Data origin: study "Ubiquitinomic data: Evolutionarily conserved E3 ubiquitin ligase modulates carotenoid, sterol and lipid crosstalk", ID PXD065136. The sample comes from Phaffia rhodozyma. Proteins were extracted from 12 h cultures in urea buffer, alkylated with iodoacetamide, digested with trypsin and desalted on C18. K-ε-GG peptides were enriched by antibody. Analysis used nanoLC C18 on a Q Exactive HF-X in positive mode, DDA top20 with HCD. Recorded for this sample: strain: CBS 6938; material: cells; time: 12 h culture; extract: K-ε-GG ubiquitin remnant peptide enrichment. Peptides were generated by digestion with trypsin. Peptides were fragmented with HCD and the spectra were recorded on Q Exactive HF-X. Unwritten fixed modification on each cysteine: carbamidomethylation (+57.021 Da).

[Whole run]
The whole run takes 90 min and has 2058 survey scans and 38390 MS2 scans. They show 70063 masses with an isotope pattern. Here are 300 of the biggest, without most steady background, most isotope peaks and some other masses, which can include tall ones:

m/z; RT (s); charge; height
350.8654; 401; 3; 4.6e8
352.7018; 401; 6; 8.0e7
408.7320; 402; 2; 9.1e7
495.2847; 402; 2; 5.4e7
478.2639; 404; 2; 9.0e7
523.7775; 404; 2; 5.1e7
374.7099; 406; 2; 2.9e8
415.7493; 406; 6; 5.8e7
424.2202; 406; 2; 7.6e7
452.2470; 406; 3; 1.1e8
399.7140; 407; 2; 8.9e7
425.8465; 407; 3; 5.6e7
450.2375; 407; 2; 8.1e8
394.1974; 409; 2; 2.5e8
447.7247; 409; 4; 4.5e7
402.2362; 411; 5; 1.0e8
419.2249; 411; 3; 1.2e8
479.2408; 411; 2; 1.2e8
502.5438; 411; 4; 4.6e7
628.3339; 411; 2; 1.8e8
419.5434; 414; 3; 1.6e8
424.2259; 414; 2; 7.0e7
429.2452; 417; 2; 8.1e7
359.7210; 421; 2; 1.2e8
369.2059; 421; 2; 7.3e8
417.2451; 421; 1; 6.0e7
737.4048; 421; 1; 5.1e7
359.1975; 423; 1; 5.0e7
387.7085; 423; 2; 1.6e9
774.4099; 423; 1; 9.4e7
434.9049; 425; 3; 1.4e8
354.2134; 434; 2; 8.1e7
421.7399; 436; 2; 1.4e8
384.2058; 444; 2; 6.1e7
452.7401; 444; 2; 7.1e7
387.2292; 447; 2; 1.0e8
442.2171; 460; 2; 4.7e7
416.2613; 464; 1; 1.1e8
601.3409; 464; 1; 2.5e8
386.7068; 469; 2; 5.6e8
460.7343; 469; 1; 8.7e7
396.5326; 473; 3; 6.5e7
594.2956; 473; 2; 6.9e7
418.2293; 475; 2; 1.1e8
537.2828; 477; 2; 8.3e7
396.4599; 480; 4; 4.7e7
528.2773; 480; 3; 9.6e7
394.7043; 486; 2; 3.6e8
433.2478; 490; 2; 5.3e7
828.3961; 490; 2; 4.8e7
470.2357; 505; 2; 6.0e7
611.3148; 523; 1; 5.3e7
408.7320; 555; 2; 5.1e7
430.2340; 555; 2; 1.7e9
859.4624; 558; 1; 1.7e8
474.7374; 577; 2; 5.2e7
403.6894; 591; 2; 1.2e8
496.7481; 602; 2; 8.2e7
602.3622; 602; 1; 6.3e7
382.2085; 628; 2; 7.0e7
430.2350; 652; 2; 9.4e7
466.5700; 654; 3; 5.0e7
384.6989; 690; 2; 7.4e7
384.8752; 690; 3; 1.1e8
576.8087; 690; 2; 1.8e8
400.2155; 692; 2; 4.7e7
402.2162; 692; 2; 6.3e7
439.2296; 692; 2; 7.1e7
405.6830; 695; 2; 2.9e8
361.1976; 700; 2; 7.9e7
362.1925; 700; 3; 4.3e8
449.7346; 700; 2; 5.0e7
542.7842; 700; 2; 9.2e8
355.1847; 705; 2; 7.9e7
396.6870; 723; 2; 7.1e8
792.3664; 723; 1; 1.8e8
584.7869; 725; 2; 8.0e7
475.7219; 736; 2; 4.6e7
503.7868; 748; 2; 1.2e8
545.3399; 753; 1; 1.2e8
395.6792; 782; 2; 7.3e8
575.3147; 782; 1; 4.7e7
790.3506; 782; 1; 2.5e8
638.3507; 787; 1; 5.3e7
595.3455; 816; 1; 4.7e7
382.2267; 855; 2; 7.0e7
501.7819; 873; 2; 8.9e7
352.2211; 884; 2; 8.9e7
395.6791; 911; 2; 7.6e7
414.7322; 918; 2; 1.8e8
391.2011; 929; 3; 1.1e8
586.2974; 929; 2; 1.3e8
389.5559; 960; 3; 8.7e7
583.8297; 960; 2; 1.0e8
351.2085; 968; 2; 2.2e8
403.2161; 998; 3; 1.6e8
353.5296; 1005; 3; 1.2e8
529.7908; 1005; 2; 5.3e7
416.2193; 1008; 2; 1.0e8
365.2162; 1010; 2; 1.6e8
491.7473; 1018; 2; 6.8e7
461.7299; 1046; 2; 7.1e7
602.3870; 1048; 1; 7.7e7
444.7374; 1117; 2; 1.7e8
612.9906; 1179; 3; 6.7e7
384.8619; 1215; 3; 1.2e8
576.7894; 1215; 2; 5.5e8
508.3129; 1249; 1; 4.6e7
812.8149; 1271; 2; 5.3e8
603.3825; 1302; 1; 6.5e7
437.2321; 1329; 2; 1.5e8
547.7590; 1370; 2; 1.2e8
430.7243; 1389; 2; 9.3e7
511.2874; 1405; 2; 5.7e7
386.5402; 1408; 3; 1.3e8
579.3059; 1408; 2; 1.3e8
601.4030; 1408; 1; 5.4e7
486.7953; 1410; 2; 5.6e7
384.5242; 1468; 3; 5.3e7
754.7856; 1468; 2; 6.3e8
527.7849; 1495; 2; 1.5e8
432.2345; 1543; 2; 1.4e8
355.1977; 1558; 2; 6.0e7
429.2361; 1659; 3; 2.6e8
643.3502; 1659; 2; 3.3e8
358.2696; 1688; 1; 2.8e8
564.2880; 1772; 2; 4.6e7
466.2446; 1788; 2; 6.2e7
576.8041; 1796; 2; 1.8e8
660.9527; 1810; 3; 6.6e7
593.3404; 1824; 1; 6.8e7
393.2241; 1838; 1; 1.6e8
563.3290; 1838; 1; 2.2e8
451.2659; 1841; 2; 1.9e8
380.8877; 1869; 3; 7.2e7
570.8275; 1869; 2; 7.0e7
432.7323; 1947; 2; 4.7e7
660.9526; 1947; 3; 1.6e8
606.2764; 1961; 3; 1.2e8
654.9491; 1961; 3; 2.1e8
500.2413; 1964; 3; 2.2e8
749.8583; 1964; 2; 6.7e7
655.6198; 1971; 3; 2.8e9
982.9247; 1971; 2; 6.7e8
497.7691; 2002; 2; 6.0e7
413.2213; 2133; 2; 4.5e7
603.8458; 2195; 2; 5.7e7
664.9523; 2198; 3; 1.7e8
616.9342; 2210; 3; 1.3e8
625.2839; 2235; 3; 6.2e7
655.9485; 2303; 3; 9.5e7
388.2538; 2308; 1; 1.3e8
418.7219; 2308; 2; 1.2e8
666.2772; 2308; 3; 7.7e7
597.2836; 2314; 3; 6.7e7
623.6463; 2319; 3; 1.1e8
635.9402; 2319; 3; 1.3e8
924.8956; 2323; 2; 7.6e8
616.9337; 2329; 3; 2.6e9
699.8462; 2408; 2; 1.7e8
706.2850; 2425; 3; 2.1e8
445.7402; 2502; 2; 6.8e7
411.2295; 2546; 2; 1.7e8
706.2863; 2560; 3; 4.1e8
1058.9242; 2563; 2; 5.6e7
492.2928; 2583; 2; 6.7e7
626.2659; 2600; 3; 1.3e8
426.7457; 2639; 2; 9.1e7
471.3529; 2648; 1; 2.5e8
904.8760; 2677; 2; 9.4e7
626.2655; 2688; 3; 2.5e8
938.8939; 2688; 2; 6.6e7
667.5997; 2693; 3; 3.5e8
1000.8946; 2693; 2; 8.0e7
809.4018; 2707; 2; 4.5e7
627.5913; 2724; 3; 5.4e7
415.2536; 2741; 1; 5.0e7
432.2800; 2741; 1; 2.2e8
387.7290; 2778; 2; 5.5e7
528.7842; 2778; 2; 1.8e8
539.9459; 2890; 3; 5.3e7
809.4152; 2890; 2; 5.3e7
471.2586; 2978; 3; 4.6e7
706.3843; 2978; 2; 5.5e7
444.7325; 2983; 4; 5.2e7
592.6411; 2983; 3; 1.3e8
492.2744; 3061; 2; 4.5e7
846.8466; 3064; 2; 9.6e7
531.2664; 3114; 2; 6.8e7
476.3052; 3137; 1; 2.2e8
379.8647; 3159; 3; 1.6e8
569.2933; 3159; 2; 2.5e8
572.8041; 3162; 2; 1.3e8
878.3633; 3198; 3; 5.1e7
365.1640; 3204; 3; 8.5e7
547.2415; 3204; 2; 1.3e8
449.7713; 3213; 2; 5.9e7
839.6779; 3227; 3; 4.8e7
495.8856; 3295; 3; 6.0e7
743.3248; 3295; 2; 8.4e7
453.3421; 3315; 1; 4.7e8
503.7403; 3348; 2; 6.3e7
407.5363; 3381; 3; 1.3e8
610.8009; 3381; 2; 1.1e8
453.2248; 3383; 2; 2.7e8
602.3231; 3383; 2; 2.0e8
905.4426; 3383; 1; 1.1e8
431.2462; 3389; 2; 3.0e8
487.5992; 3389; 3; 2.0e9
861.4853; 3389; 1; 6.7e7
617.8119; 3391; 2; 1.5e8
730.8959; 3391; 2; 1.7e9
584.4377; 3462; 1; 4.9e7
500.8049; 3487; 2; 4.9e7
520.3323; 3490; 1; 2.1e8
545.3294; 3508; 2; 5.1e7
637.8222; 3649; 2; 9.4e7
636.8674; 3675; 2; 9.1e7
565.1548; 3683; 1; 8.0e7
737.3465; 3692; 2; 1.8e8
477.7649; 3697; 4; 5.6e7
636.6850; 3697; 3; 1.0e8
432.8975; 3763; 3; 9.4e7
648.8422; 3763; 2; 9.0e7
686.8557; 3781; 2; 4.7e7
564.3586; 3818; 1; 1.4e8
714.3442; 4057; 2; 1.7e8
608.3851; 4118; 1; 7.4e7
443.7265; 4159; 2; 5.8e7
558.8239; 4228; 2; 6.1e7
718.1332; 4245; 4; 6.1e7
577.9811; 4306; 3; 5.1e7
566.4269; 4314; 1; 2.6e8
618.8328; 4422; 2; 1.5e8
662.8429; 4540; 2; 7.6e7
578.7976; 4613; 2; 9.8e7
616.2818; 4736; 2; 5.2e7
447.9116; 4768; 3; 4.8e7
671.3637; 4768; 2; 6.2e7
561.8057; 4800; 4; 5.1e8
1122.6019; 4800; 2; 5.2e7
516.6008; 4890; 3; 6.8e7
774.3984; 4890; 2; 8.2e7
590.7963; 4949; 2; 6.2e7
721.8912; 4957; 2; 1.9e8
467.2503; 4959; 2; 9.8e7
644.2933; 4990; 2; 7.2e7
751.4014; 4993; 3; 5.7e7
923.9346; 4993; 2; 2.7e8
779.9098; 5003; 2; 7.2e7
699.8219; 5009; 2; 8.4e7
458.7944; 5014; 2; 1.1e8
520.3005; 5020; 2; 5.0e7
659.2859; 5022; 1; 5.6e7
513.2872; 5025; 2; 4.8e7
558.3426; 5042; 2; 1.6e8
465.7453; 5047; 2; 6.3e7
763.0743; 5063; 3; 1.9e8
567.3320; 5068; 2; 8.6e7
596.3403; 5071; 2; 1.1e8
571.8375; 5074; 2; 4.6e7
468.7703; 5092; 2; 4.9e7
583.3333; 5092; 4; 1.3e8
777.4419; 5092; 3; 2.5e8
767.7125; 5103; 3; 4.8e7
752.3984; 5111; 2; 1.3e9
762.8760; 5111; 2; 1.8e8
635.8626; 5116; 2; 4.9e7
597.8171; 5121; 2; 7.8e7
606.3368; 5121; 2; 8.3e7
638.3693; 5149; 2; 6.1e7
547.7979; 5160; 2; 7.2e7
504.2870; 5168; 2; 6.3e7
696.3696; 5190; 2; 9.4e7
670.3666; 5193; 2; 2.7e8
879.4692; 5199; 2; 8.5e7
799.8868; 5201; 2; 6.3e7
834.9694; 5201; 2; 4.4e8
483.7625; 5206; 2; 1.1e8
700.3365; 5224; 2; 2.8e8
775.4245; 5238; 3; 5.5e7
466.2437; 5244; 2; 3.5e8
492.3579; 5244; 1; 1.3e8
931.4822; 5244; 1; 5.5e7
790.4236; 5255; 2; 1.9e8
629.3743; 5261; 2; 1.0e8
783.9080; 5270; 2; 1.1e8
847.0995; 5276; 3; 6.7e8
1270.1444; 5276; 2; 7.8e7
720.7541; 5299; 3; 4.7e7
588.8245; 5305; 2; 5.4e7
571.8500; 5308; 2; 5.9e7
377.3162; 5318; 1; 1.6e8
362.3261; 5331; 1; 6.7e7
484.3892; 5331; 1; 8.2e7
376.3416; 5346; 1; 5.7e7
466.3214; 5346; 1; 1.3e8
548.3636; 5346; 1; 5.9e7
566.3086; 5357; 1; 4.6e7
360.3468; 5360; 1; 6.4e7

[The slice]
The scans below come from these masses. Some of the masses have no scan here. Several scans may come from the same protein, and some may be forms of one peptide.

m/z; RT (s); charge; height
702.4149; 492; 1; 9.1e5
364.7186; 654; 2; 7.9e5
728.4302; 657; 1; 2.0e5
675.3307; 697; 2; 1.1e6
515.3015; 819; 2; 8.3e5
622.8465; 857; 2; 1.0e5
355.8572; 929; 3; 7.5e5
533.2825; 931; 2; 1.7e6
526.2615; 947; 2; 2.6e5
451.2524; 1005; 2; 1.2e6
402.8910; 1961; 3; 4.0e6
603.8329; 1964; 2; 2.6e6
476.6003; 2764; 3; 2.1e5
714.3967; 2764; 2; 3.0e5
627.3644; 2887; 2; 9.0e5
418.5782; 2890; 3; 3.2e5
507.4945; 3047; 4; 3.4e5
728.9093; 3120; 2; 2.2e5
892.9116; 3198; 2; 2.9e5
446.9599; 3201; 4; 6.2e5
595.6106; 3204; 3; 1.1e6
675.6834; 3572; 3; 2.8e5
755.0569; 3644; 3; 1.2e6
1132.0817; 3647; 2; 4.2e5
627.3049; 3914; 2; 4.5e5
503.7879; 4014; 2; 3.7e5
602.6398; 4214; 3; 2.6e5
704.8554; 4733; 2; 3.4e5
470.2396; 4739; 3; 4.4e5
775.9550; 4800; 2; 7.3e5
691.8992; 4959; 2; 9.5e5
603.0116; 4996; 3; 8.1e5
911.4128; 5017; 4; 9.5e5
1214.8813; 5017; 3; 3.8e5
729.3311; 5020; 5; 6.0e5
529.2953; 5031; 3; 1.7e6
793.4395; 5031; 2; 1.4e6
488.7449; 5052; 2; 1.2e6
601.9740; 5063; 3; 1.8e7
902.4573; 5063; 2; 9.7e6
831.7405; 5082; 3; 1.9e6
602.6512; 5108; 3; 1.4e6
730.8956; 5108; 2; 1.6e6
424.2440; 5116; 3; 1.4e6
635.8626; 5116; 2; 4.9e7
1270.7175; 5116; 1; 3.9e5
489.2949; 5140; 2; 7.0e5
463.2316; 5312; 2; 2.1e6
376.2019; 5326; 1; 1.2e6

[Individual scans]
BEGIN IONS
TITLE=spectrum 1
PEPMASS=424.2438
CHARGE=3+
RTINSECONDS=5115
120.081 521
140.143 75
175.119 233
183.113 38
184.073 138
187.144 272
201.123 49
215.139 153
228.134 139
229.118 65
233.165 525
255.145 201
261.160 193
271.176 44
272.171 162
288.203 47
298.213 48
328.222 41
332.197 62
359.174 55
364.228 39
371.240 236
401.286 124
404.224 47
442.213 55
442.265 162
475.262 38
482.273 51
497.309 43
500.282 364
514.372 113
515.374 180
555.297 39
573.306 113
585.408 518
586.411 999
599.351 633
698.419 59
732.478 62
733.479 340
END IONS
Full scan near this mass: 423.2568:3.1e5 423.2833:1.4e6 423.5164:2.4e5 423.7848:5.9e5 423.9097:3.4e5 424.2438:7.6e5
Plausible peptides: {"TILNMVVEVPR": "secure"}
From: Inorganic pyrophosphatase (A0A0F7SJ82, Phaffia rhodozyma)
Ions assigned: 175.119 [y1], 187.144 [a2], 215.139 [b2], 255.145 [y2-NH3], 272.171 [y2], 328.222 [b3], 359.174 [internal LNM], 371.240 [y3], 442.265 [b4], 482.273 [y4-H2O], 500.282 [y4], 555.297 [b5-H2O], 573.306 [b5], 599.351 [y5], 698.419 [y6]

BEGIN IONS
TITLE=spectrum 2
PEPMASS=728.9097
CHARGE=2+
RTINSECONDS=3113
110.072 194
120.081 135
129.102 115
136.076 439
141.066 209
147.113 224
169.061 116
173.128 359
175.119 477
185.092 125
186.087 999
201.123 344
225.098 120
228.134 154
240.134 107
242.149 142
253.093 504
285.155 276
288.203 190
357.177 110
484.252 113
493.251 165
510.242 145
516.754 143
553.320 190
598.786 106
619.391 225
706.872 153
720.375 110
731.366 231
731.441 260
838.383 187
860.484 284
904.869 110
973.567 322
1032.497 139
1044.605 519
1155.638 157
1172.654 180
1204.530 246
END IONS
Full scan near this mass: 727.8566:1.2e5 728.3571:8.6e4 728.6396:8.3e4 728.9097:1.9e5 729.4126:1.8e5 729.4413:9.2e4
Plausible peptides: {"ANVQALETK[GG]LQK": "secure"}
From: Uncharacterized protein (A0A0F7SVN5, Phaffia rhodozyma)
Ions assigned: 129.102 [y1-H2O], 147.113 [y1], 169.061 [b2-NH3], 186.087 [b2], 285.155 [b3], 484.252 [b5], 731.441 [y5], 860.484 [y6], 973.567 [y7], 1044.605 [y8], 1155.638 [y9-NH3], 1172.654 [y9]

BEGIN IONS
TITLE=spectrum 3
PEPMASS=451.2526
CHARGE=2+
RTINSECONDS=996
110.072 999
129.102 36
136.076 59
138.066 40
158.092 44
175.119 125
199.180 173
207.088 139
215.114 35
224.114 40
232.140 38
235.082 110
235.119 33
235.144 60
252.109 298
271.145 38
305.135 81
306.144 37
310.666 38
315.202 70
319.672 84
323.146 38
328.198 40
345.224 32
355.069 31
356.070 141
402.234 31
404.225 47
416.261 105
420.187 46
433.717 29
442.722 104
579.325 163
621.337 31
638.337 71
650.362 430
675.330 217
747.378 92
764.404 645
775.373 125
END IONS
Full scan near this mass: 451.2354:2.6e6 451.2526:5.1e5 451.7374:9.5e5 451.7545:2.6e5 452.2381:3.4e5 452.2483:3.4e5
Plausible peptides: {"LISGESPAK": "probable"}
From: Inorganic pyrophosphatase (A0A0F7SJ82, Phaffia rhodozyma)
Ions assigned: 129.102 [y1-H2O], 199.180 [a2], 315.202 [y3], 402.234 [y4], 675.330 [y7]
Likely co-fragmented peptide: HNAYAIGR/2 at m/z 451.24, with 175.119 [y1], 232.140 [y2], 252.109 [b2], 323.146 [b3], 345.224 [y3], 416.261 [y4], 579.325 [y5], 650.362 [y6], 764.404 [y7]

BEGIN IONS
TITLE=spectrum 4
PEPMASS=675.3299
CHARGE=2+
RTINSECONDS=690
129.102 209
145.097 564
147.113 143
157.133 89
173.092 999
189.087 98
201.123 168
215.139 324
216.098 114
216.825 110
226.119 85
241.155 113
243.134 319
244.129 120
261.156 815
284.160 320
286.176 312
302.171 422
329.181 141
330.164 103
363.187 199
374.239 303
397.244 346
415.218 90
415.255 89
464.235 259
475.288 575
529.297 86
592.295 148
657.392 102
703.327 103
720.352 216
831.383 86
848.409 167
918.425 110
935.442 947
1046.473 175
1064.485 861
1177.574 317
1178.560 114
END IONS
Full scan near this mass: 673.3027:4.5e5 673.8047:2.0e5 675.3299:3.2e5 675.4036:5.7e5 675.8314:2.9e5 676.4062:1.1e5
Plausible peptides: {"TAIESQQQTSEK": "secure"}
From: Uncharacterized protein (A0A0F7SVN5, Phaffia rhodozyma)
Ions assigned: 129.102 [y1-H2O], 145.097 [a2], 147.113 [y1], 173.092 [b2], 189.087 [internal TS], 215.139 [internal IE-CO], 216.098 [internal SQ], 243.134 [internal IE], 286.176 [b3], 330.164 [internal IES], 363.187 [y3], 415.218 [b4], 464.235 [y4], 592.295 [y5], 703.327 [y6-NH3], 720.352 [y6], 831.383 [y7-NH3], 848.409 [y7], 935.442 [y8], 1046.473 [y9-H2O], 1064.485 [y9], 1177.574 [y10]

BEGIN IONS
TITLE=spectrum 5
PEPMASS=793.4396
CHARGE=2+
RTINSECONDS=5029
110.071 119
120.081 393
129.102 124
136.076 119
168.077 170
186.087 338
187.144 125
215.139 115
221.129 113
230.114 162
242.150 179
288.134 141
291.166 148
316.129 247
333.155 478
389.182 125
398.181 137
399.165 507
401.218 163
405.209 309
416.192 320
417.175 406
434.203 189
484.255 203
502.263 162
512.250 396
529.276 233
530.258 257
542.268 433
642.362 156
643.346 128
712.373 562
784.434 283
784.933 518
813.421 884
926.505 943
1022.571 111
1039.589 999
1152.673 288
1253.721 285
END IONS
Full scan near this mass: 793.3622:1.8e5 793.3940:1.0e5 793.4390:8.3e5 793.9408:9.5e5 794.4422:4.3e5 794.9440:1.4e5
Plausible peptides: {"QGFTILLTGLHNSGK": "secure"}
From: Sulfate adenylyltransferase (MET3, A0A0F7SWR0, Phaffia rhodozyma)
Ions assigned: 110.071 [immonium H], 120.081 [immonium F], 129.102 [y1-H2O], 168.077 [b2-H2O], 186.087 [b2], 187.144 [internal TI-CO], 215.139 [internal TI], 291.166 [y3], 316.129 [b3-NH3], 333.155 [b3], 405.209 [y4], 416.192 [b4-H2O], 417.175 [b4-NH3], 434.203 [b4], 529.276 [b5-H2O], 530.258 [b5-NH3], 542.268 [y5], 642.362 [b6-H2O], 643.346 [b6-NH3], 712.373 [y7], 784.434 [prec-H2O 2+], 784.933 [prec-H2O 2+ 13C], 813.421 [y8], 926.505 [y9], 1022.571 [y10-NH3], 1039.589 [y10], 1152.673 [y11], 1253.721 [y12]

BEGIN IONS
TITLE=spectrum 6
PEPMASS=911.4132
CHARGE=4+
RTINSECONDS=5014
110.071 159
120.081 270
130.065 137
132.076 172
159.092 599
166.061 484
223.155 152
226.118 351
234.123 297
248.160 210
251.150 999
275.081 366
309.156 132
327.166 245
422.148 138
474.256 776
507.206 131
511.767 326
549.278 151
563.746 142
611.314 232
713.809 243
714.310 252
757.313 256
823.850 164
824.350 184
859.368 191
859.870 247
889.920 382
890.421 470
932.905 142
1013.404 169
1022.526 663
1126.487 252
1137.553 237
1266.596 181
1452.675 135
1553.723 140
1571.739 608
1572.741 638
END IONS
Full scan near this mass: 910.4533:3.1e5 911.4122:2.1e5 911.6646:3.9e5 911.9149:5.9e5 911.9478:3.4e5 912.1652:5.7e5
Plausible peptides: {"NCFPHHGYIWNYGAFPQTWEDPSQVHPETK": "secure"}
From: Inorganic pyrophosphatase (A0A0F7SJ82, Phaffia rhodozyma)
Ions assigned: 110.071 [immonium H], 120.081 [immonium F], 159.092 [immonium W], 226.118 [internal PQ], 248.160 [y2], 275.081 [b2], 309.156 [internal PQT-H2O], 327.166 [internal PQT], 422.148 [b3], 474.256 [y4], 507.206 [b8 2+], 511.767 [y9 2+], 549.278 [internal PSQVH], 563.746 [b9 2+], 611.314 [y5], 713.809 [b11 2+], 714.310 [b11 2+ 13C], 757.313 [internal PQTWED], 823.850 [b13 2+], 824.350 [b13 2+ 13C], 859.368 [b14 2+], 859.870 [b14 2+ 13C], 889.920 [y15 2+], 890.421 [y15 2+ 13C], 932.905 [b15 2+], 1013.404 [b8], 1022.526 [y9], 1126.487 [b9], 1137.553 [y10], 1266.596 [y11], 1452.675 [y12], 1553.723 [y13]

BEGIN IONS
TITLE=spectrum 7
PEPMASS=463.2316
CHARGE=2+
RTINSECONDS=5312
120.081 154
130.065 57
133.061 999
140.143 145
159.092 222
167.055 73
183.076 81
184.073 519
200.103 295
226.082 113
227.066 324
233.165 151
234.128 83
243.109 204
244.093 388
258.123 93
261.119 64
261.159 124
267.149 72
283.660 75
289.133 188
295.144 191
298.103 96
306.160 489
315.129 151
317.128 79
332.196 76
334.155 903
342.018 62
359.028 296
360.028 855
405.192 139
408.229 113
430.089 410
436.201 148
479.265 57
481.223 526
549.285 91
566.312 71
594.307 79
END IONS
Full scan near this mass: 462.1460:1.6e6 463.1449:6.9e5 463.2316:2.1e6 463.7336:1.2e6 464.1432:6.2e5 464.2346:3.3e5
Plausible peptides: {"WFFIAQN": "secure"}
From: Inorganic pyrophosphatase (A0A0F7SJ82, Phaffia rhodozyma)
Ions assigned: 120.081 [immonium F], 133.061 [y1], 159.092 [immonium W], 200.103 [internal AQ], 233.165 [internal FI-CO], 243.109 [y2-H2O], 244.093 [y2-NH3], 261.119 [y2], 261.159 [internal FI], 267.149 [internal FF-CO], 295.144 [internal FF], 306.160 [a2], 315.129 [y3-NH3], 332.196 [internal FIA], 334.155 [b2], 408.229 [internal FFI], 479.265 [internal FFIA], 481.223 [b3], 566.312 [a4], 594.307 [b4]

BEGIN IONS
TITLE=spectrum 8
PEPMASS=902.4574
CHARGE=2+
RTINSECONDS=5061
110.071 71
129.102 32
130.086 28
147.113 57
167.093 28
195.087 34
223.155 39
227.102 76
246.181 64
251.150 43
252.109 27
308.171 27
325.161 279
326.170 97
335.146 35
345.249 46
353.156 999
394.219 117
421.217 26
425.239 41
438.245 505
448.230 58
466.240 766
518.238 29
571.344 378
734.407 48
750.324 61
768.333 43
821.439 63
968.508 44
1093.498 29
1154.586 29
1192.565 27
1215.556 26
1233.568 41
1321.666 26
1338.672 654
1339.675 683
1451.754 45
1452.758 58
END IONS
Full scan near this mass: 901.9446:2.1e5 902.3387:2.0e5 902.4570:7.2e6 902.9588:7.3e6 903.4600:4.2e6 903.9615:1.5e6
Plausible peptides: {"TGGHIPSWFSYPEVVK": "secure"}
From: Sulfate adenylyltransferase (MET3, A0A0F7SWR0, Phaffia rhodozyma)
Ions assigned: 110.071 [immonium H], 129.102 [y1-H2O], 130.086 [y1-NH3], 147.113 [y1], 167.093 [internal GH-CO], 195.087 [internal GH], 223.155 [internal HI-CO], 227.102 [internal PE], 246.181 [y2], 251.150 [internal HI], 252.109 [internal GGH], 308.171 [internal GHI], 325.161 [a4], 326.170 [internal PEV], 335.146 [b4-H2O], 345.249 [y3], 353.156 [b4], 425.239 [internal PEVV], 438.245 [a5], 448.230 [b5-H2O], 466.240 [b5], 518.238 [internal PSWF], 571.344 [y5], 734.407 [y6], 768.333 [internal PSWFSY], 821.439 [y7], 968.508 [y8], 1154.586 [y9], 1215.556 [b11-H2O], 1233.568 [b11], 1338.672 [y11], 1339.675 [y11 13C], 1451.754 [y12], 1452.758 [y12 13C]

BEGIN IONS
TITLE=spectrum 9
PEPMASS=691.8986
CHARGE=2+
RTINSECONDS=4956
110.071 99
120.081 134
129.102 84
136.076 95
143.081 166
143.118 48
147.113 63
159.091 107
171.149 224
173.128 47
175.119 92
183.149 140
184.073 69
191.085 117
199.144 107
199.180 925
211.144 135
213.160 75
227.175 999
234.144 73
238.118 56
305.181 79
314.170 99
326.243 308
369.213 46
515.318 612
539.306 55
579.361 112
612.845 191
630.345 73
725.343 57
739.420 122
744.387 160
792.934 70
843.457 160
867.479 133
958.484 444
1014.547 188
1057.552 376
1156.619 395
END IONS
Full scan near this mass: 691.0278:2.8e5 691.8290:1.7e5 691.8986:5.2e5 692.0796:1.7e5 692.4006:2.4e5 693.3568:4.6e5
Plausible peptides: {"IIVVDVNDPLASK": "secure"}
From: Inorganic pyrophosphatase (A0A0F7SJ82, Phaffia rhodozyma)
Ions assigned: 129.102 [y1-H2O], 147.113 [y1], 171.149 [internal VV-CO], 183.149 [internal PL-CO], 199.144 [internal VV], 199.180 [a2], 211.144 [internal PL], 213.160 [internal IV], 227.175 [b2], 234.144 [y2], 305.181 [y3], 314.170 [internal VVD], 326.243 [b3], 369.213 [internal PLAS], 515.318 [y5], 630.345 [y6], 744.387 [y7], 843.457 [y8], 958.484 [y9], 1057.552 [y10], 1156.619 [y11]

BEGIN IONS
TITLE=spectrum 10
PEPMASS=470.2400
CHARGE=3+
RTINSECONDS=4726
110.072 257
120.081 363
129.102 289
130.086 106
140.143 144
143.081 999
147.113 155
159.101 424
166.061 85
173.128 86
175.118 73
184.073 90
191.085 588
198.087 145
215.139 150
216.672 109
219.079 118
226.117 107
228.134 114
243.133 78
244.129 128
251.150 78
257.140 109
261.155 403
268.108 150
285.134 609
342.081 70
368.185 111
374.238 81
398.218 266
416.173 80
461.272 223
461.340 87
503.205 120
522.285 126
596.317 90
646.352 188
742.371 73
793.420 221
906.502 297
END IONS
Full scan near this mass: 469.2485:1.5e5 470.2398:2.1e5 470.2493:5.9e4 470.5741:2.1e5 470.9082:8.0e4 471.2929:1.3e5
Plausible peptides: {"SMFHLFGQSINK": "secure"}
From: MMS19 nucleotide excision repair protein (A0A0F7SHR4, Phaffia rhodozyma)
Ions assigned: 110.072 [immonium H], 120.081 [immonium F], 129.102 [y1-H2O], 130.086 [y1-NH3], 147.113 [y1], 191.085 [a2], 219.079 [b2], 228.134 [internal IN], 244.129 [y2-NH3], 251.150 [internal HL], 257.140 [internal FH-CO], 261.155 [y2], 285.134 [internal FH], 374.238 [y3], 398.218 [internal FHL], 416.173 [internal MFH], 461.272 [y4], 503.205 [b4], 522.285 [y9 2+], 646.352 [y6], 793.420 [y7], 906.502 [y8]

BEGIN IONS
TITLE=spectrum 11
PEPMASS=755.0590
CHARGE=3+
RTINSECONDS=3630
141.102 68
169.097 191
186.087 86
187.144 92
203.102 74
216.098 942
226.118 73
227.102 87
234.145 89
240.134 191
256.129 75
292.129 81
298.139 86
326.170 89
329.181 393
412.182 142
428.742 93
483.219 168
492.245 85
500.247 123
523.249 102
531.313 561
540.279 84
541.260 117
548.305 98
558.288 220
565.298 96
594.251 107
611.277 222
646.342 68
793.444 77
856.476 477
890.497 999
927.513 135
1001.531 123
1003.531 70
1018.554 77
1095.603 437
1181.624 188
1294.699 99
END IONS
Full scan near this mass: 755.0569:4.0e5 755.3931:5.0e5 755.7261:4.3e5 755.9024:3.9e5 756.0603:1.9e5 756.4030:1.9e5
Plausible peptides: {"TTAANVPEANAQPAAPIDPSISK": "probable"}
From: Inorganic pyrophosphatase (A0A0F7SJ82, Phaffia rhodozyma)
Ions assigned: 203.102 [b2], 234.145 [y2], 240.134 [internal PAA], 256.129 [b3-H2O], 298.139 [internal PEA], 326.170 [internal VPE], 412.182 [internal PEAN], 428.742 [y8 2+], 483.219 [internal PEANA], 531.313 [y5], 540.279 [b6-H2O], 541.260 [b6-NH3], 548.305 [y11 2+], 558.288 [b6], 565.298 [internal PAAPID], 611.277 [internal PEANAQ], 646.342 [y6], 856.476 [y8], 927.513 [y9], 1095.603 [y11], 1294.699 [y13]

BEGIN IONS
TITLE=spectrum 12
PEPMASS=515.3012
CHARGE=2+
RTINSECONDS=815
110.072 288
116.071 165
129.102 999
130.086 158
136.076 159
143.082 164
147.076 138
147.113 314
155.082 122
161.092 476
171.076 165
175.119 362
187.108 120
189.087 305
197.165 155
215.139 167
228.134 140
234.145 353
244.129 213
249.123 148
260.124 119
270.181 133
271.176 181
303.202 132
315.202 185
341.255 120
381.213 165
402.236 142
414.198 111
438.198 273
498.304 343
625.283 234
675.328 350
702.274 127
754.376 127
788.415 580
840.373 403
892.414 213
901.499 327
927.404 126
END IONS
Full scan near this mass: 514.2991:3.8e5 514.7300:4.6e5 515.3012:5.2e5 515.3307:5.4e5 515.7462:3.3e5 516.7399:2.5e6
Compared with scan 3, the neutral mass is about 128.10 Da heavier. Recurring here: that scan's y3, y4 and y7.
Plausible peptides: {"KLISGESPAK": "secure"}
From: Inorganic pyrophosphatase (A0A0F7SJ82, Phaffia rhodozyma)
Ions assigned: 129.102 [y1-H2O], 130.086 [y1-NH3], 147.113 [y1], 315.202 [y3], 402.236 [y4], 675.328 [y7], 788.415 [y8], 901.499 [y9]
Likely co-fragmented peptide: TSSQDEFSK/2 at m/z 514.73, with 189.087 [b2], 234.145 [y2], 381.213 [y3], 625.283 [y5], 840.373 [y7], 927.404 [y8]

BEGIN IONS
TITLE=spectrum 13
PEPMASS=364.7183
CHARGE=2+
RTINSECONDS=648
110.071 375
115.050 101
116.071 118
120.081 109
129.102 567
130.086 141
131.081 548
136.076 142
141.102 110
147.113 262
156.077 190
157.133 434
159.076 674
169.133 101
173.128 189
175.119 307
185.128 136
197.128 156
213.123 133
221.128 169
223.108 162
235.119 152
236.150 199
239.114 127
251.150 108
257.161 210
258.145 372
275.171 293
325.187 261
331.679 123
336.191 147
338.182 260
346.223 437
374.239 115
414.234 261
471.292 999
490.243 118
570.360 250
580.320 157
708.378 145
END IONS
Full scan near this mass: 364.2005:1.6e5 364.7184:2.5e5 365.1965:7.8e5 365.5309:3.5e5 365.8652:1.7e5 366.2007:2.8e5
Plausible peptides: {"SAVPVQK": "secure"}
From: Thiamine biosynthetic bifunctional enzyme (A0A0F7SUP9, Phaffia rhodozyma)
Ions assigned: 129.102 [y1-H2O], 130.086 [y1-NH3], 131.081 [a2], 147.113 [y1], 159.076 [b2], 236.150 [y4 2+], 257.161 [y2-H2O], 258.145 [b3], 275.171 [y2], 325.187 [internal PVQ], 374.239 [y3], 471.292 [y4], 570.360 [y5]

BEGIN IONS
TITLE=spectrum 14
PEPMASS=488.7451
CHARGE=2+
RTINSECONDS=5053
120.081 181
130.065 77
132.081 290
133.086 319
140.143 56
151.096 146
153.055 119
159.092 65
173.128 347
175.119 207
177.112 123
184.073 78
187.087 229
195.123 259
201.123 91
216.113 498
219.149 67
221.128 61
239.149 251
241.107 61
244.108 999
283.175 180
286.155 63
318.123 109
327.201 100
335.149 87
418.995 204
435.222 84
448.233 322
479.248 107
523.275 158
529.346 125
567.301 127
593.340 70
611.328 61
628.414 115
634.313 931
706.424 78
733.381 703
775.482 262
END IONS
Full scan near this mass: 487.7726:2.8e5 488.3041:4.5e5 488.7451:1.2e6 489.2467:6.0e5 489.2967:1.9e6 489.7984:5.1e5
Plausible peptides: {"GWVWLCR": "secure"}
From: MMS19 nucleotide excision repair protein (A0A0F7SHR4, Phaffia rhodozyma)
Ions assigned: 159.092 [immonium W], 175.119 [y1], 216.113 [a2], 244.108 [b2], 286.155 [internal WV], 318.123 [y2-NH3], 335.149 [y2], 448.233 [y3], 634.313 [y4], 733.381 [y5]

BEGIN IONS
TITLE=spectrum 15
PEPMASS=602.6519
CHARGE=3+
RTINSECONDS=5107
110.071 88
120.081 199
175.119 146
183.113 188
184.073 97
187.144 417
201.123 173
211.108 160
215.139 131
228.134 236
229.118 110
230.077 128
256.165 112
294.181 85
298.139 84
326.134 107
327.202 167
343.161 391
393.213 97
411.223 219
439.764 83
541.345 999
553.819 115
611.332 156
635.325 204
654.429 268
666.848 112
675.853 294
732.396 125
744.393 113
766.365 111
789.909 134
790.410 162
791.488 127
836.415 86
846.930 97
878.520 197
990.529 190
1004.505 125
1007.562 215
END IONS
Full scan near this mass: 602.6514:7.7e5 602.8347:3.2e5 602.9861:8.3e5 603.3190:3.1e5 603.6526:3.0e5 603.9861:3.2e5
Plausible peptides: {"LNDIEDVESHLPGLVR": "secure"}
From: Inorganic pyrophosphatase (A0A0F7SJ82, Phaffia rhodozyma)
Ions assigned: 110.071 [immonium H], 175.119 [y1], 201.123 [internal DI-CO], 211.108 [b2-NH3], 228.134 [b2], 229.118 [internal DI], 230.077 [internal ND], 326.134 [b3-NH3], 343.161 [b3], 439.764 [y8 2+], 541.345 [y5], 553.819 [y10 2+], 611.332 [y11 2+], 654.429 [y6], 666.848 [y12-H2O 2+], 675.853 [y12 2+], 732.396 [y13 2+], 789.909 [y14 2+], 790.410 [y14 2+ 13C], 791.488 [y7], 846.930 [y15 2+], 878.520 [y8], 990.529 [y9-NH3], 1007.562 [y9]

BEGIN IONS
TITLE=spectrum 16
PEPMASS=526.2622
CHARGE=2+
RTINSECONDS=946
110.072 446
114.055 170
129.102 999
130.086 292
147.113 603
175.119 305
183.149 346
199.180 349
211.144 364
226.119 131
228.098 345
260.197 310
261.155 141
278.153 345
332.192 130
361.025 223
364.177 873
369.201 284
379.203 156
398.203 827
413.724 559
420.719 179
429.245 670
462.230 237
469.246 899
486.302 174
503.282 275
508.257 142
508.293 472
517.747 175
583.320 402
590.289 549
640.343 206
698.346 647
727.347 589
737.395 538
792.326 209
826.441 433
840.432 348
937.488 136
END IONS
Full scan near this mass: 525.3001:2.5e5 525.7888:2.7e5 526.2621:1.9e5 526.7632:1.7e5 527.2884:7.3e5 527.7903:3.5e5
Plausible peptides: {"[Acetyl]-ANSPHGGELK": "secure"}
From: Sulfate adenylyltransferase (MET3, A0A0F7SWR0, Phaffia rhodozyma)
Ions assigned: 110.072 [immonium H], 114.055 [b1], 129.102 [y1-H2O], 130.086 [y1-NH3], 147.113 [y1], 228.098 [b2], 260.197 [y2], 369.201 [y7 2+], 503.282 [y5], 517.747 [prec-NH3 2+], 640.343 [y6], 737.395 [y7], 792.326 [b8]

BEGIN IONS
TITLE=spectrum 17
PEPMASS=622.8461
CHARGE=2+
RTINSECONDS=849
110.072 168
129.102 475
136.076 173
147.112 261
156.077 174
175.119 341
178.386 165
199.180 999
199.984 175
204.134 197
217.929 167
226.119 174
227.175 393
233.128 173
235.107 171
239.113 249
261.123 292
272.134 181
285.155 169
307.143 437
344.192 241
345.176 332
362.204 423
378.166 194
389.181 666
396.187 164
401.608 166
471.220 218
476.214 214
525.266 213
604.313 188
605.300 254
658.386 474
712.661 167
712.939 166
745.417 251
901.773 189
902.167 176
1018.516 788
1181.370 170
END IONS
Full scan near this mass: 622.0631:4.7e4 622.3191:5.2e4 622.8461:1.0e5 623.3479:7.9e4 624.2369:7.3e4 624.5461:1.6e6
Against scan 3, the neutral mass is about 343.19 Da heavier. Moved by the same mass: scan 3's y3 to 658.386 (y5 here), y4 to 745.417 (y6 here), y7 to 1018.516 (y9 here).
Plausible peptides: {"LISGESPAK[GG]TK": "favoured", "LISGESPAKTK[GG]": "outside chance"}
From: Inorganic pyrophosphatase (A0A0F7SJ82, Phaffia rhodozyma), if the peptide is right
Ions assigned, assuming the first: 129.102 [y1-H2O], 147.112 [y1], 199.180 [a2], 227.175 [b2], 658.386 [y5], 745.417 [y6], 1018.516 [y9]

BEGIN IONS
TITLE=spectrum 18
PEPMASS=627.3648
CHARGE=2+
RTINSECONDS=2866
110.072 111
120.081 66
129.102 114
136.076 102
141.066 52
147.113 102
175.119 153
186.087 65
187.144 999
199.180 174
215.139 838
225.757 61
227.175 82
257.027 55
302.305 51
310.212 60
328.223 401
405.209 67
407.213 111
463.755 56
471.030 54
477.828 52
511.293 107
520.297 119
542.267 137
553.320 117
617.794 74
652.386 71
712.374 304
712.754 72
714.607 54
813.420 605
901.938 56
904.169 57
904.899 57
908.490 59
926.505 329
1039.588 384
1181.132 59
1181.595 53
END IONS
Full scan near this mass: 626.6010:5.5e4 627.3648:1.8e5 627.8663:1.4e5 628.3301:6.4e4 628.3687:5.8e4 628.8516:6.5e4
Compared with scan 5, the neutral mass is about 332.15 Da lighter. Recurring here: that scan's y4, y5, y7, y8, y9 and y10.
Plausible peptides: {"TILLTGLHNSGK": "secure"}
From: Sulfate adenylyltransferase (MET3, A0A0F7SWR0, Phaffia rhodozyma)
Ions assigned: 110.072 [immonium H], 129.102 [y1-H2O], 147.113 [y1], 187.144 [a2], 199.180 [internal IL-CO], 215.139 [b2], 227.175 [internal IL], 310.212 [b3-H2O], 328.223 [b3], 405.209 [y4], 407.213 [y8 2+], 463.755 [y9 2+], 511.293 [y10-H2O 2+], 520.297 [y10 2+], 542.267 [y5], 712.374 [y7], 813.420 [y8], 908.490 [y9-H2O], 926.505 [y9], 1039.588 [y10]

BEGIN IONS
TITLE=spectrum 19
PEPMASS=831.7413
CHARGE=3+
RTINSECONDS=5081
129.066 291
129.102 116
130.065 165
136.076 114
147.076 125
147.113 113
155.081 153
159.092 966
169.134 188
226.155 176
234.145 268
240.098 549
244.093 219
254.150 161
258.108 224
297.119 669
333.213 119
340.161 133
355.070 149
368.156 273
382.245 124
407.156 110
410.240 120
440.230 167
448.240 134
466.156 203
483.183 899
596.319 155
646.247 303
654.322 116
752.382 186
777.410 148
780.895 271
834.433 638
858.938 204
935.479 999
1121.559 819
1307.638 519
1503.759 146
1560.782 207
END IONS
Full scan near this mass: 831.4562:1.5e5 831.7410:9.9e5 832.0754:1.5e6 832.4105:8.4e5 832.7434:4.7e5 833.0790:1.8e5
Plausible peptides: {"EQGADYIGVGPVWWTGSK[GG]DVSK": "secure"}
From: Thiamine biosynthetic bifunctional enzyme (A0A0F7SUP9, Phaffia rhodozyma)
Ions assigned: 129.066 [internal GA], 129.102 [y1-H2O], 136.076 [immonium Y], 147.113 [y1], 155.081 [internal GP], 159.092 [immonium W], 234.145 [y2], 240.098 [b2-H2O], 244.093 [internal GAD], 254.150 [internal VGP], 258.108 [b2], 297.119 [b3-H2O], 333.213 [y3], 368.156 [b4-H2O], 407.156 [internal GADY], 440.230 [internal GPVW], 448.240 [y4], 483.183 [b5-H2O], 646.247 [b6-H2O], 654.322 [y10 2+], 752.382 [y12 2+], 777.410 [y6], 780.895 [y13 2+], 834.433 [y7], 858.938 [y15 2+], 935.479 [y8], 1121.559 [y9], 1307.638 [y10], 1503.759 [y12], 1560.782 [y13]

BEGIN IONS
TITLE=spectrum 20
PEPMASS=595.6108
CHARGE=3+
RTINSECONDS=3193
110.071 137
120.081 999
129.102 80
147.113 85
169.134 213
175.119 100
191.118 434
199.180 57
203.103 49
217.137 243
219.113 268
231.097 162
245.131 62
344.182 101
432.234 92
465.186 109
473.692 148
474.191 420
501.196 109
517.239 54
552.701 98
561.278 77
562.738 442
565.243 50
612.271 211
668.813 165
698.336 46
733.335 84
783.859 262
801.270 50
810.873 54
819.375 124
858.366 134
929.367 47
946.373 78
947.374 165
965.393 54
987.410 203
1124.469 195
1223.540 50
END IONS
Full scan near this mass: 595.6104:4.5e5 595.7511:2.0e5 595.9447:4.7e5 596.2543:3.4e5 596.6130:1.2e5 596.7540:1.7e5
Plausible peptides: {"FATEIVHECHEAWR": "secure"}
From: Inorganic pyrophosphatase (A0A0F7SJ82, Phaffia rhodozyma)
Ions assigned: 110.071 [immonium H], 120.081 [immonium F], 175.119 [y1], 191.118 [a2], 203.103 [internal TE-CO], 219.113 [b2], 231.097 [internal TE], 344.182 [internal TEI], 432.234 [y3], 561.278 [y4], 562.738 [y8 2+], 612.271 [y9 2+], 668.813 [y10 2+], 698.336 [y5], 733.335 [y11 2+], 783.859 [y12 2+], 819.375 [y13 2+], 858.366 [y6], 987.410 [y7], 1124.469 [y8], 1223.540 [y9]

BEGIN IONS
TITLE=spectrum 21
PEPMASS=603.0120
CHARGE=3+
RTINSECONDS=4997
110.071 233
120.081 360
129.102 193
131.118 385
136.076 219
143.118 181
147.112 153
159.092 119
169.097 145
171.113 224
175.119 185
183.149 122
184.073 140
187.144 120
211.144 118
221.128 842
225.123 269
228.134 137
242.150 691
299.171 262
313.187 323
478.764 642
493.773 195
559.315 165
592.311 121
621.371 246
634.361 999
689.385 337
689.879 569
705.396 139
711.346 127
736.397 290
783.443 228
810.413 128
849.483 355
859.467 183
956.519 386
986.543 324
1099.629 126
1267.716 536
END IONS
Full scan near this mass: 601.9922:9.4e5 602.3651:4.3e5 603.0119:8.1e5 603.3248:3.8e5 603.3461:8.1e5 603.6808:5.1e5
Plausible peptides: {"IQAVQPALHLDYVALR": "secure"}
From: Sulfate adenylyltransferase (MET3, A0A0F7SWR0, Phaffia rhodozyma)
Ions assigned: 110.071 [immonium H], 136.076 [immonium Y], 143.118 [internal AV-CO], 169.097 [internal PA], 171.113 [internal AV], 175.119 [y1], 225.123 [b2-NH3], 228.134 [internal VQ], 242.150 [b2], 299.171 [internal QAV], 313.187 [b3], 493.773 [y8 2+], 621.371 [y5], 634.361 [y11 2+], 689.385 [y12-H2O 2+], 689.879 [y12-NH3 2+], 736.397 [y6], 783.443 [y14 2+], 849.483 [y7], 986.543 [y8], 1099.629 [y9], 1267.716 [y11]

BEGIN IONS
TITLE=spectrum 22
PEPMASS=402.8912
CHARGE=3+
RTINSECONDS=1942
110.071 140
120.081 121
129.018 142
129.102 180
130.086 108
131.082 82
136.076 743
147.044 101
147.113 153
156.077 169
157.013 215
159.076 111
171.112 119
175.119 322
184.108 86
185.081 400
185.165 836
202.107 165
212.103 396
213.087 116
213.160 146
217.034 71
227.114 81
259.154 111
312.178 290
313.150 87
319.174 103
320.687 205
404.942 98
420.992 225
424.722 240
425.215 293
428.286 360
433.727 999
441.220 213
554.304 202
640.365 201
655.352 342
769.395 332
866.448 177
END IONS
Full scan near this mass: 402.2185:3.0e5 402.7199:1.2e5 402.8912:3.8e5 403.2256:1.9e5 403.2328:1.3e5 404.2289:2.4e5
Plausible peptides: {"VIGAPNTLEHR": "secure"}
From: Inorganic pyrophosphatase (A0A0F7SJ82, Phaffia rhodozyma)
Ions assigned: 110.071 [immonium H], 171.112 [internal IG], 175.119 [y1], 184.108 [internal PN-CO], 185.165 [a2], 212.103 [internal PN], 213.160 [b2], 312.178 [y2], 313.150 [internal PNT], 319.174 [y5-H2O 2+], 424.722 [y7-H2O 2+], 425.215 [y7-NH3 2+], 433.727 [y7 2+], 441.220 [y3], 554.304 [y4], 655.352 [y5], 769.395 [y6], 866.448 [y7]

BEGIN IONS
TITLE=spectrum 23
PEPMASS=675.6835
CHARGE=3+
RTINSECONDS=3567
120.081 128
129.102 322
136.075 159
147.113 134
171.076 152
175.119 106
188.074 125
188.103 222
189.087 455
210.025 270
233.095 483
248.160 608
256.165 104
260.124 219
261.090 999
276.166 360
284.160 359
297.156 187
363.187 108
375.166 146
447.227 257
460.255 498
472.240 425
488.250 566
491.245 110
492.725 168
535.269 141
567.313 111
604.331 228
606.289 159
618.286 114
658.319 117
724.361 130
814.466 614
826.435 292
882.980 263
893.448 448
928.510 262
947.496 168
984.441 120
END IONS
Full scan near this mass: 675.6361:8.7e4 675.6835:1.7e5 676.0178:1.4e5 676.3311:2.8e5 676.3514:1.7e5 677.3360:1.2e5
Plausible peptides: {"MEISKEEHLNPILQDTK": "secure"}
From: Inorganic pyrophosphatase (A0A0F7SJ82, Phaffia rhodozyma)
Ions assigned: 129.102 [y1-H2O], 147.113 [y1], 233.095 [a2], 248.160 [y2], 261.090 [b2], 363.187 [y3], 491.245 [y4], 492.725 [b8 2+], 567.313 [internal PILQD], 604.331 [y5], 606.289 [b10 2+], 814.466 [y7], 826.435 [y14 2+], 882.980 [y15 2+], 928.510 [y8], 947.496 [y16 2+], 984.441 [b8]

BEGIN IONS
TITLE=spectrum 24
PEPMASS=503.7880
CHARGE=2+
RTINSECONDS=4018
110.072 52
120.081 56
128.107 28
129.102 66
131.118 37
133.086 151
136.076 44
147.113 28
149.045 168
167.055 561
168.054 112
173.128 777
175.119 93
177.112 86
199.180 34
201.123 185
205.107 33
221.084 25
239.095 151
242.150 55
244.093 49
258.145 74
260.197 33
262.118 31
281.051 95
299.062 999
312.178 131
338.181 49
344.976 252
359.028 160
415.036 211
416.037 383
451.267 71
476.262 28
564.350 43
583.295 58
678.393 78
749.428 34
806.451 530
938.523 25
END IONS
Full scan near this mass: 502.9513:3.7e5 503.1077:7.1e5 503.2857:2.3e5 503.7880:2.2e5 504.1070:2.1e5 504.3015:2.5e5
Plausible peptides: {"SLGANLLYR": "secure"}
From: Chromatin modification-related protein EAF3 (A0A0F7SM26, Phaffia rhodozyma)
Ions assigned: 136.076 [immonium Y], 173.128 [a2], 175.119 [y1], 201.123 [b2], 242.150 [internal LGA], 258.145 [b3], 338.181 [y2], 451.267 [y3], 564.350 [y4], 678.393 [y5], 749.428 [y6], 806.451 [y7]

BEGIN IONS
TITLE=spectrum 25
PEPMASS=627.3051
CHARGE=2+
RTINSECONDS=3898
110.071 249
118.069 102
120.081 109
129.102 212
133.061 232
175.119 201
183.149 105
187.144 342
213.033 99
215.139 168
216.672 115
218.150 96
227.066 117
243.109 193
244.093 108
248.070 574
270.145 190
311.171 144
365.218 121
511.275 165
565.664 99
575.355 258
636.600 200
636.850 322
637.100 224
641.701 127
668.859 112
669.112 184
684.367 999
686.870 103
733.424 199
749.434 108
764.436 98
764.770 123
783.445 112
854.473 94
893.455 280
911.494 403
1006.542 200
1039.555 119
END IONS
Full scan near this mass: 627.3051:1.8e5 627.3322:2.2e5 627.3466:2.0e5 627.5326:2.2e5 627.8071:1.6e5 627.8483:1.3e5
Plausible peptides: {"SCLCGTPLFAK": "secure"}
From: MMS19 nucleotide excision repair protein (A0A0F7SHR4, Phaffia rhodozyma)
Ions assigned: 120.081 [immonium F], 129.102 [y1-H2O], 218.150 [y2], 248.070 [b2], 365.218 [y3], 575.355 [y5], 733.424 [y7], 893.455 [y8], 1006.542 [y9]

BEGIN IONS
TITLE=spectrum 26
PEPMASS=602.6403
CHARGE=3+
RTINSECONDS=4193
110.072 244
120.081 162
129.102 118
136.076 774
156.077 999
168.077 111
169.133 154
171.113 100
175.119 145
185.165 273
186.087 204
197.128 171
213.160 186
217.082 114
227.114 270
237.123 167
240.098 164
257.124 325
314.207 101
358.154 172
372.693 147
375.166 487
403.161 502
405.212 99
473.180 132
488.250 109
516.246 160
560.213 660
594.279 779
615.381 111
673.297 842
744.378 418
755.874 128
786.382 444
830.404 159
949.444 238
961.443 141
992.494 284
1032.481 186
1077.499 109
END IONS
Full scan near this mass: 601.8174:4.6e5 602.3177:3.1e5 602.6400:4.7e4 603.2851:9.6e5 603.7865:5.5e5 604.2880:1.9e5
Plausible peptides: {"IPDGKPENVFAFSGEAK": "uncertain", "KEHM[Oxidation]NHTLAGPGGAGRR picked at isotope +1": "outside chance"}
From: Inorganic pyrophosphatase (A0A0F7SJ82, Phaffia rhodozyma), if the peptide is right
Ions assigned, assuming the first: 120.081 [immonium F], 129.102 [y1-H2O], 237.123 [y5-H2O 2+], 786.382 [b15-NH3 2+], 830.404 [b16 2+]

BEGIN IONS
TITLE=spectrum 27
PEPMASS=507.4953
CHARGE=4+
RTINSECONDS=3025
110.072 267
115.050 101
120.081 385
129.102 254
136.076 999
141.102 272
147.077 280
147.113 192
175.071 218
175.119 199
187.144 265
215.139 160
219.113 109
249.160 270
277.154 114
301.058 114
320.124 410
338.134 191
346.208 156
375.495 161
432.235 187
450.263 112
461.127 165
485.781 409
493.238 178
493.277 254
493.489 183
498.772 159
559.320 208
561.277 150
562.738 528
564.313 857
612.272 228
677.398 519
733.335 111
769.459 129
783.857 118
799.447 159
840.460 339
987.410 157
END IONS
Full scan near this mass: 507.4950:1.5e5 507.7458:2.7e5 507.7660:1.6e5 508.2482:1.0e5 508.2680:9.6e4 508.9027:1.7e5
Relative to scan 20, the neutral mass is about 242.14 Da heavier. Shared peaks include that scan's y1, y3, y4, y7, y8 2+, y9 2+, y11 2+ and y12 2+.
Plausible peptides: {"K[GG]FATEIVHECHEAWR": "secure"}
From: Inorganic pyrophosphatase (A0A0F7SJ82, Phaffia rhodozyma)
Ions assigned: 110.072 [immonium H], 120.081 [immonium F], 175.119 [y1], 375.495 [y8 3+], 432.235 [y3], 561.277 [y4], 562.738 [y8 2+], 612.272 [y9 2+], 733.335 [y11 2+], 783.857 [y12 2+], 987.410 [y7]
Likely co-fragmented peptide: SSYIAFAQK/2 at m/z 507.77, with 147.113 [y1], 175.071 [b2], 338.134 [b3], 346.208 [y3], 493.277 [y4], 564.313 [y5], 677.398 [y6], 840.460 [y7]

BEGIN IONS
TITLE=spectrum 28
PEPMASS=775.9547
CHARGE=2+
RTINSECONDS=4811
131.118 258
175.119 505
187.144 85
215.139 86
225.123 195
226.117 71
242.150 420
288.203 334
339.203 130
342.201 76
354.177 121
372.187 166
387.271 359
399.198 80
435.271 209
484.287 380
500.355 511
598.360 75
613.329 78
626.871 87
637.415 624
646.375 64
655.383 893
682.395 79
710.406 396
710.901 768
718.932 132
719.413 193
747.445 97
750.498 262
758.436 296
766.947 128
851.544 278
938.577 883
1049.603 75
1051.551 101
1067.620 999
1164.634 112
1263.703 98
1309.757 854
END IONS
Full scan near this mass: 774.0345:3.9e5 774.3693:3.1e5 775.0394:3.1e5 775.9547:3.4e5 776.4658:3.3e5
Plausible peptides: {"KFPDHGRGRIVIR": "uncertain"}
From: Predicted alpha/beta hydrolase (A0A0F7SKN5, Phaffia rhodozyma), if the peptide is right
Ions assigned: 175.119 [y1], 288.203 [y2], 387.271 [y3], 500.355 [y4], 766.947 [prec-H2O 2+], 1051.551 [b9], 1164.634 [b10], 1263.703 [b11]

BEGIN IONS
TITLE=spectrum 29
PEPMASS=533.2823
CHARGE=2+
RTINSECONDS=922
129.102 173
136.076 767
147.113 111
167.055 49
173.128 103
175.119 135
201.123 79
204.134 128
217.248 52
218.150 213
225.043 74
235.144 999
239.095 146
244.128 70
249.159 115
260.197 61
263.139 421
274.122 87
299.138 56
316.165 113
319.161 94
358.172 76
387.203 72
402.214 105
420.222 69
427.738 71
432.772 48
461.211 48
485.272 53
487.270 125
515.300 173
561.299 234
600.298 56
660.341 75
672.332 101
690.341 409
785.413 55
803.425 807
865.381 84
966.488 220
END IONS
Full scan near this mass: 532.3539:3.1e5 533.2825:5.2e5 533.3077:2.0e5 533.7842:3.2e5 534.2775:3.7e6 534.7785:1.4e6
Plausible peptides: {"VYIEK[GG]DGK": "secure"}
From: Inorganic pyrophosphatase (A0A0F7SJ82, Phaffia rhodozyma)
Ions assigned: 129.102 [y1-H2O], 136.076 [immonium Y], 147.113 [y1], 204.134 [y2], 235.144 [a2], 263.139 [b2], 319.161 [y3], 358.172 [internal K[GG]D], 402.214 [y6 2+], 485.272 [internal IEK[GG]], 561.299 [y4], 600.298 [internal IEK[GG]D], 672.332 [y5-H2O], 690.341 [y5], 785.413 [y6-H2O], 803.425 [y6], 966.488 [y7]

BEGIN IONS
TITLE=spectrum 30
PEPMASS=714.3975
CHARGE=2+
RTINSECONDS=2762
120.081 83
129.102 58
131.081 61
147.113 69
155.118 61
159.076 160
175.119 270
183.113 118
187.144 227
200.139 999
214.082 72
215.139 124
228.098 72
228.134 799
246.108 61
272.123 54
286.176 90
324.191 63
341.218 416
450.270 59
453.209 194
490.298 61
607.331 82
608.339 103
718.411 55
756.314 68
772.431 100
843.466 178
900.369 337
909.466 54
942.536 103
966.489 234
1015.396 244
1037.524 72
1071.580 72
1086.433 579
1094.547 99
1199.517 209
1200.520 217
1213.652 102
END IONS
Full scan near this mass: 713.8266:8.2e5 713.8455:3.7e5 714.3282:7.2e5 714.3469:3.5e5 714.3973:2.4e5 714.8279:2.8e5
Plausible peptides: {"TIAAEVAAARPETK": "secure"}
From: Thiamine biosynthetic bifunctional enzyme (A0A0F7SUP9, Phaffia rhodozyma)
Ions assigned: 129.102 [y1-H2O], 147.113 [y1], 187.144 [a2], 215.139 [b2], 286.176 [b3], 607.331 [y12 2+], 772.431 [y7], 843.466 [y8], 942.536 [y9], 1071.580 [y10], 1213.652 [y12]

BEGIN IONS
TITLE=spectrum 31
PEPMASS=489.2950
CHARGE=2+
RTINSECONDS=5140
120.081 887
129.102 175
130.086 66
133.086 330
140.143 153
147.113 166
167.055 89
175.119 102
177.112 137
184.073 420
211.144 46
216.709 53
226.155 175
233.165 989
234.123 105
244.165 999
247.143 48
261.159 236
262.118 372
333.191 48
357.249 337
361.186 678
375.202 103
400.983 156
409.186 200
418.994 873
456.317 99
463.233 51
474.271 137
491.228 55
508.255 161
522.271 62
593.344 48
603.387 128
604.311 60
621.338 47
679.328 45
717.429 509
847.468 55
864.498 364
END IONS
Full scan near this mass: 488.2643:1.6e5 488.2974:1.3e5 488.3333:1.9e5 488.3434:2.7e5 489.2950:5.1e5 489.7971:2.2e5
Plausible peptides: {"IFNFVLPK": "secure"}
From: MMS19 nucleotide excision repair protein (A0A0F7SHR4, Phaffia rhodozyma)
Ions assigned: 120.081 [immonium F], 129.102 [y1-H2O], 130.086 [y1-NH3], 147.113 [y1], 211.144 [internal LP], 226.155 [y2-H2O], 233.165 [a2], 234.123 [internal FN-CO], 244.165 [y2], 247.143 [internal FV], 261.159 [b2], 262.118 [internal FN], 357.249 [y3], 361.186 [internal NFV], 375.202 [b3], 409.186 [internal FNF], 456.317 [y4], 474.271 [internal NFVL], 508.255 [internal FNFV], 522.271 [b4], 593.344 [a5], 603.387 [y5], 604.311 [b5-NH3], 621.338 [b5], 717.429 [y6], 847.468 [y7-NH3], 864.498 [y7]

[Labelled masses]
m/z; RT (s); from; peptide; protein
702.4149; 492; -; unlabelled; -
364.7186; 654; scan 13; SAVPVQK; Thiamine biosynthetic bifunctional enzyme (A0A0F7SUP9)
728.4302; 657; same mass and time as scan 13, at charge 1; SAVPVQK; Thiamine biosynthetic bifunctional enzyme (A0A0F7SUP9)
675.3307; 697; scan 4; TAIESQQQTSEK; Uncharacterized protein (A0A0F7SVN5)
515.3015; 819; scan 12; KLISGESPAK; Inorganic pyrophosphatase (A0A0F7SJ82)
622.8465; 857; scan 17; LISGESPAK[GG]TK (uncertain); Inorganic pyrophosphatase (A0A0F7SJ82), if the peptide is right
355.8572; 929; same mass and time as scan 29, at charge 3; VYIEK[GG]DGK; Inorganic pyrophosphatase (A0A0F7SJ82)
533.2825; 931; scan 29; VYIEK[GG]DGK; Inorganic pyrophosphatase (A0A0F7SJ82)
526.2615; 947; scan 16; [Acetyl]-ANSPHGGELK; MET3
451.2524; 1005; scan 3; LISGESPAK; Inorganic pyrophosphatase (A0A0F7SJ82)
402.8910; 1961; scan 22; VIGAPNTLEHR; Inorganic pyrophosphatase (A0A0F7SJ82)
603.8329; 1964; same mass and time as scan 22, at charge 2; VIGAPNTLEHR; Inorganic pyrophosphatase (A0A0F7SJ82)
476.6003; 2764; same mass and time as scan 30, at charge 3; TIAAEVAAARPETK; Thiamine biosynthetic bifunctional enzyme (A0A0F7SUP9)
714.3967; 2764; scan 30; TIAAEVAAARPETK; Thiamine biosynthetic bifunctional enzyme (A0A0F7SUP9)
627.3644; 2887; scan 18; TILLTGLHNSGK; MET3
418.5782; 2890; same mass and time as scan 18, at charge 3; TILLTGLHNSGK; MET3
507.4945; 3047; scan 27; K[GG]FATEIVHECHEAWR; Inorganic pyrophosphatase (A0A0F7SJ82)
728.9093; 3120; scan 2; ANVQALETK[GG]LQK; Uncharacterized protein (A0A0F7SVN5)
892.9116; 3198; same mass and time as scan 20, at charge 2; FATEIVHECHEAWR; Inorganic pyrophosphatase (A0A0F7SJ82)
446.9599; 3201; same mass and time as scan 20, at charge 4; FATEIVHECHEAWR; Inorganic pyrophosphatase (A0A0F7SJ82)
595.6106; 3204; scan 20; FATEIVHECHEAWR; Inorganic pyrophosphatase (A0A0F7SJ82)
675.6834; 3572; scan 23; MEISKEEHLNPILQDTK; Inorganic pyrophosphatase (A0A0F7SJ82)
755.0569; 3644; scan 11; TTAANVPEANAQPAAPIDPSISK; Inorganic pyrophosphatase (A0A0F7SJ82)
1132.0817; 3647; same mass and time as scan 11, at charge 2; TTAANVPEANAQPAAPIDPSISK; Inorganic pyrophosphatase (A0A0F7SJ82)
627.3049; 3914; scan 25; SCLCGTPLFAK; MMS19 nucleotide excision repair protein (A0A0F7SHR4)
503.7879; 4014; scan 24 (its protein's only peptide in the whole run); SLGANLLYR; Chromatin modification-related protein EAF3 (A0A0F7SM26) (rests on one peptide)
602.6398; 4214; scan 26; IPDGKPENVFAFSGEAK (uncertain); Inorganic pyrophosphatase (A0A0F7SJ82), if the peptide is right
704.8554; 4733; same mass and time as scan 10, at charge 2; SMFHLFGQSINK; MMS19 nucleotide excision repair protein (A0A0F7SHR4)
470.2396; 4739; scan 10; SMFHLFGQSINK; MMS19 nucleotide excision repair protein (A0A0F7SHR4)
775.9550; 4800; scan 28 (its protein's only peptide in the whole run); KFPDHGRGRIVIR (uncertain); Predicted alpha/beta hydrolase (A0A0F7SKN5), if the peptide is right (rests on one peptide)
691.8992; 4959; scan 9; IIVVDVNDPLASK; Inorganic pyrophosphatase (A0A0F7SJ82)
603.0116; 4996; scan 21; IQAVQPALHLDYVALR; MET3
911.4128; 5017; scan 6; NCFPHHGYIWNYGAFPQTWEDPSQVHPETK; Inorganic pyrophosphatase (A0A0F7SJ82)
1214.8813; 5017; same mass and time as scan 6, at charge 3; NCFPHHGYIWNYGAFPQTWEDPSQVHPETK; Inorganic pyrophosphatase (A0A0F7SJ82)
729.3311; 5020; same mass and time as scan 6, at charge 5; NCFPHHGYIWNYGAFPQTWEDPSQVHPETK; Inorganic pyrophosphatase (A0A0F7SJ82)
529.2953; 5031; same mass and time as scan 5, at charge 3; QGFTILLTGLHNSGK; MET3
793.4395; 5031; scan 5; QGFTILLTGLHNSGK; MET3
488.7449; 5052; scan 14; GWVWLCR; MMS19 nucleotide excision repair protein (A0A0F7SHR4)
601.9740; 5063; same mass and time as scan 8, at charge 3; TGGHIPSWFSYPEVVK; MET3
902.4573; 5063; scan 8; TGGHIPSWFSYPEVVK; MET3
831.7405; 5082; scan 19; EQGADYIGVGPVWWTGSK[GG]DVSK; Thiamine biosynthetic bifunctional enzyme (A0A0F7SUP9)
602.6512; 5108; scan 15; LNDIEDVESHLPGLVR; Inorganic pyrophosphatase (A0A0F7SJ82)
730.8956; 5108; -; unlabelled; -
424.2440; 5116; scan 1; TILNMVVEVPR; Inorganic pyrophosphatase (A0A0F7SJ82)
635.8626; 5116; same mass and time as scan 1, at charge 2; TILNMVVEVPR; Inorganic pyrophosphatase (A0A0F7SJ82)
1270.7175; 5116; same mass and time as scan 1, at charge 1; TILNMVVEVPR; Inorganic pyrophosphatase (A0A0F7SJ82)
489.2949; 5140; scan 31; IFNFVLPK; MMS19 nucleotide excision repair protein (A0A0F7SHR4)
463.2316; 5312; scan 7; WFFIAQN; Inorganic pyrophosphatase (A0A0F7SJ82)
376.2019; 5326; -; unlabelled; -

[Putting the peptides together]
- Scans 1, 3, 6, 7, 9, 11, 12, 15, 20, 22, 23, 27 and 29: 13 peptides of Inorganic pyrophosphatase (A0A0F7SJ82, Phaffia rhodozyma). These scans cover residues 7-25, 42-52, 58-74, 83-112, 156-184, 214-238 and 258-287 of its 287 residues. Scans 17 and 26 may belong here too.
- Scans 2 and 4: 2 peptides of Uncharacterized protein (A0A0F7SVN5, Phaffia rhodozyma). These scans cover residues 539-550 and 1217-1228 of its 1489 residues.
- Scans 5, 8, 16, 18 and 21: 5 peptides of Sulfate adenylyltransferase (MET3, A0A0F7SWR0, Phaffia rhodozyma). These scans cover residues 2-11, 161-176, 369-384 and 396-410 of its 578 residues.
- Scans 10, 14, 25 and 31: 4 peptides of MMS19 nucleotide excision repair protein (A0A0F7SHR4, Phaffia rhodozyma). These scans cover residues 234-244, 757-768, 805-811 and 876-883 of its 1044 residues.
- Scans 13, 19 and 30: 3 peptides of Thiamine biosynthetic bifunctional enzyme (A0A0F7SUP9, Phaffia rhodozyma). These scans cover residues 206-227, 299-305 and 555-568 of its 886 residues.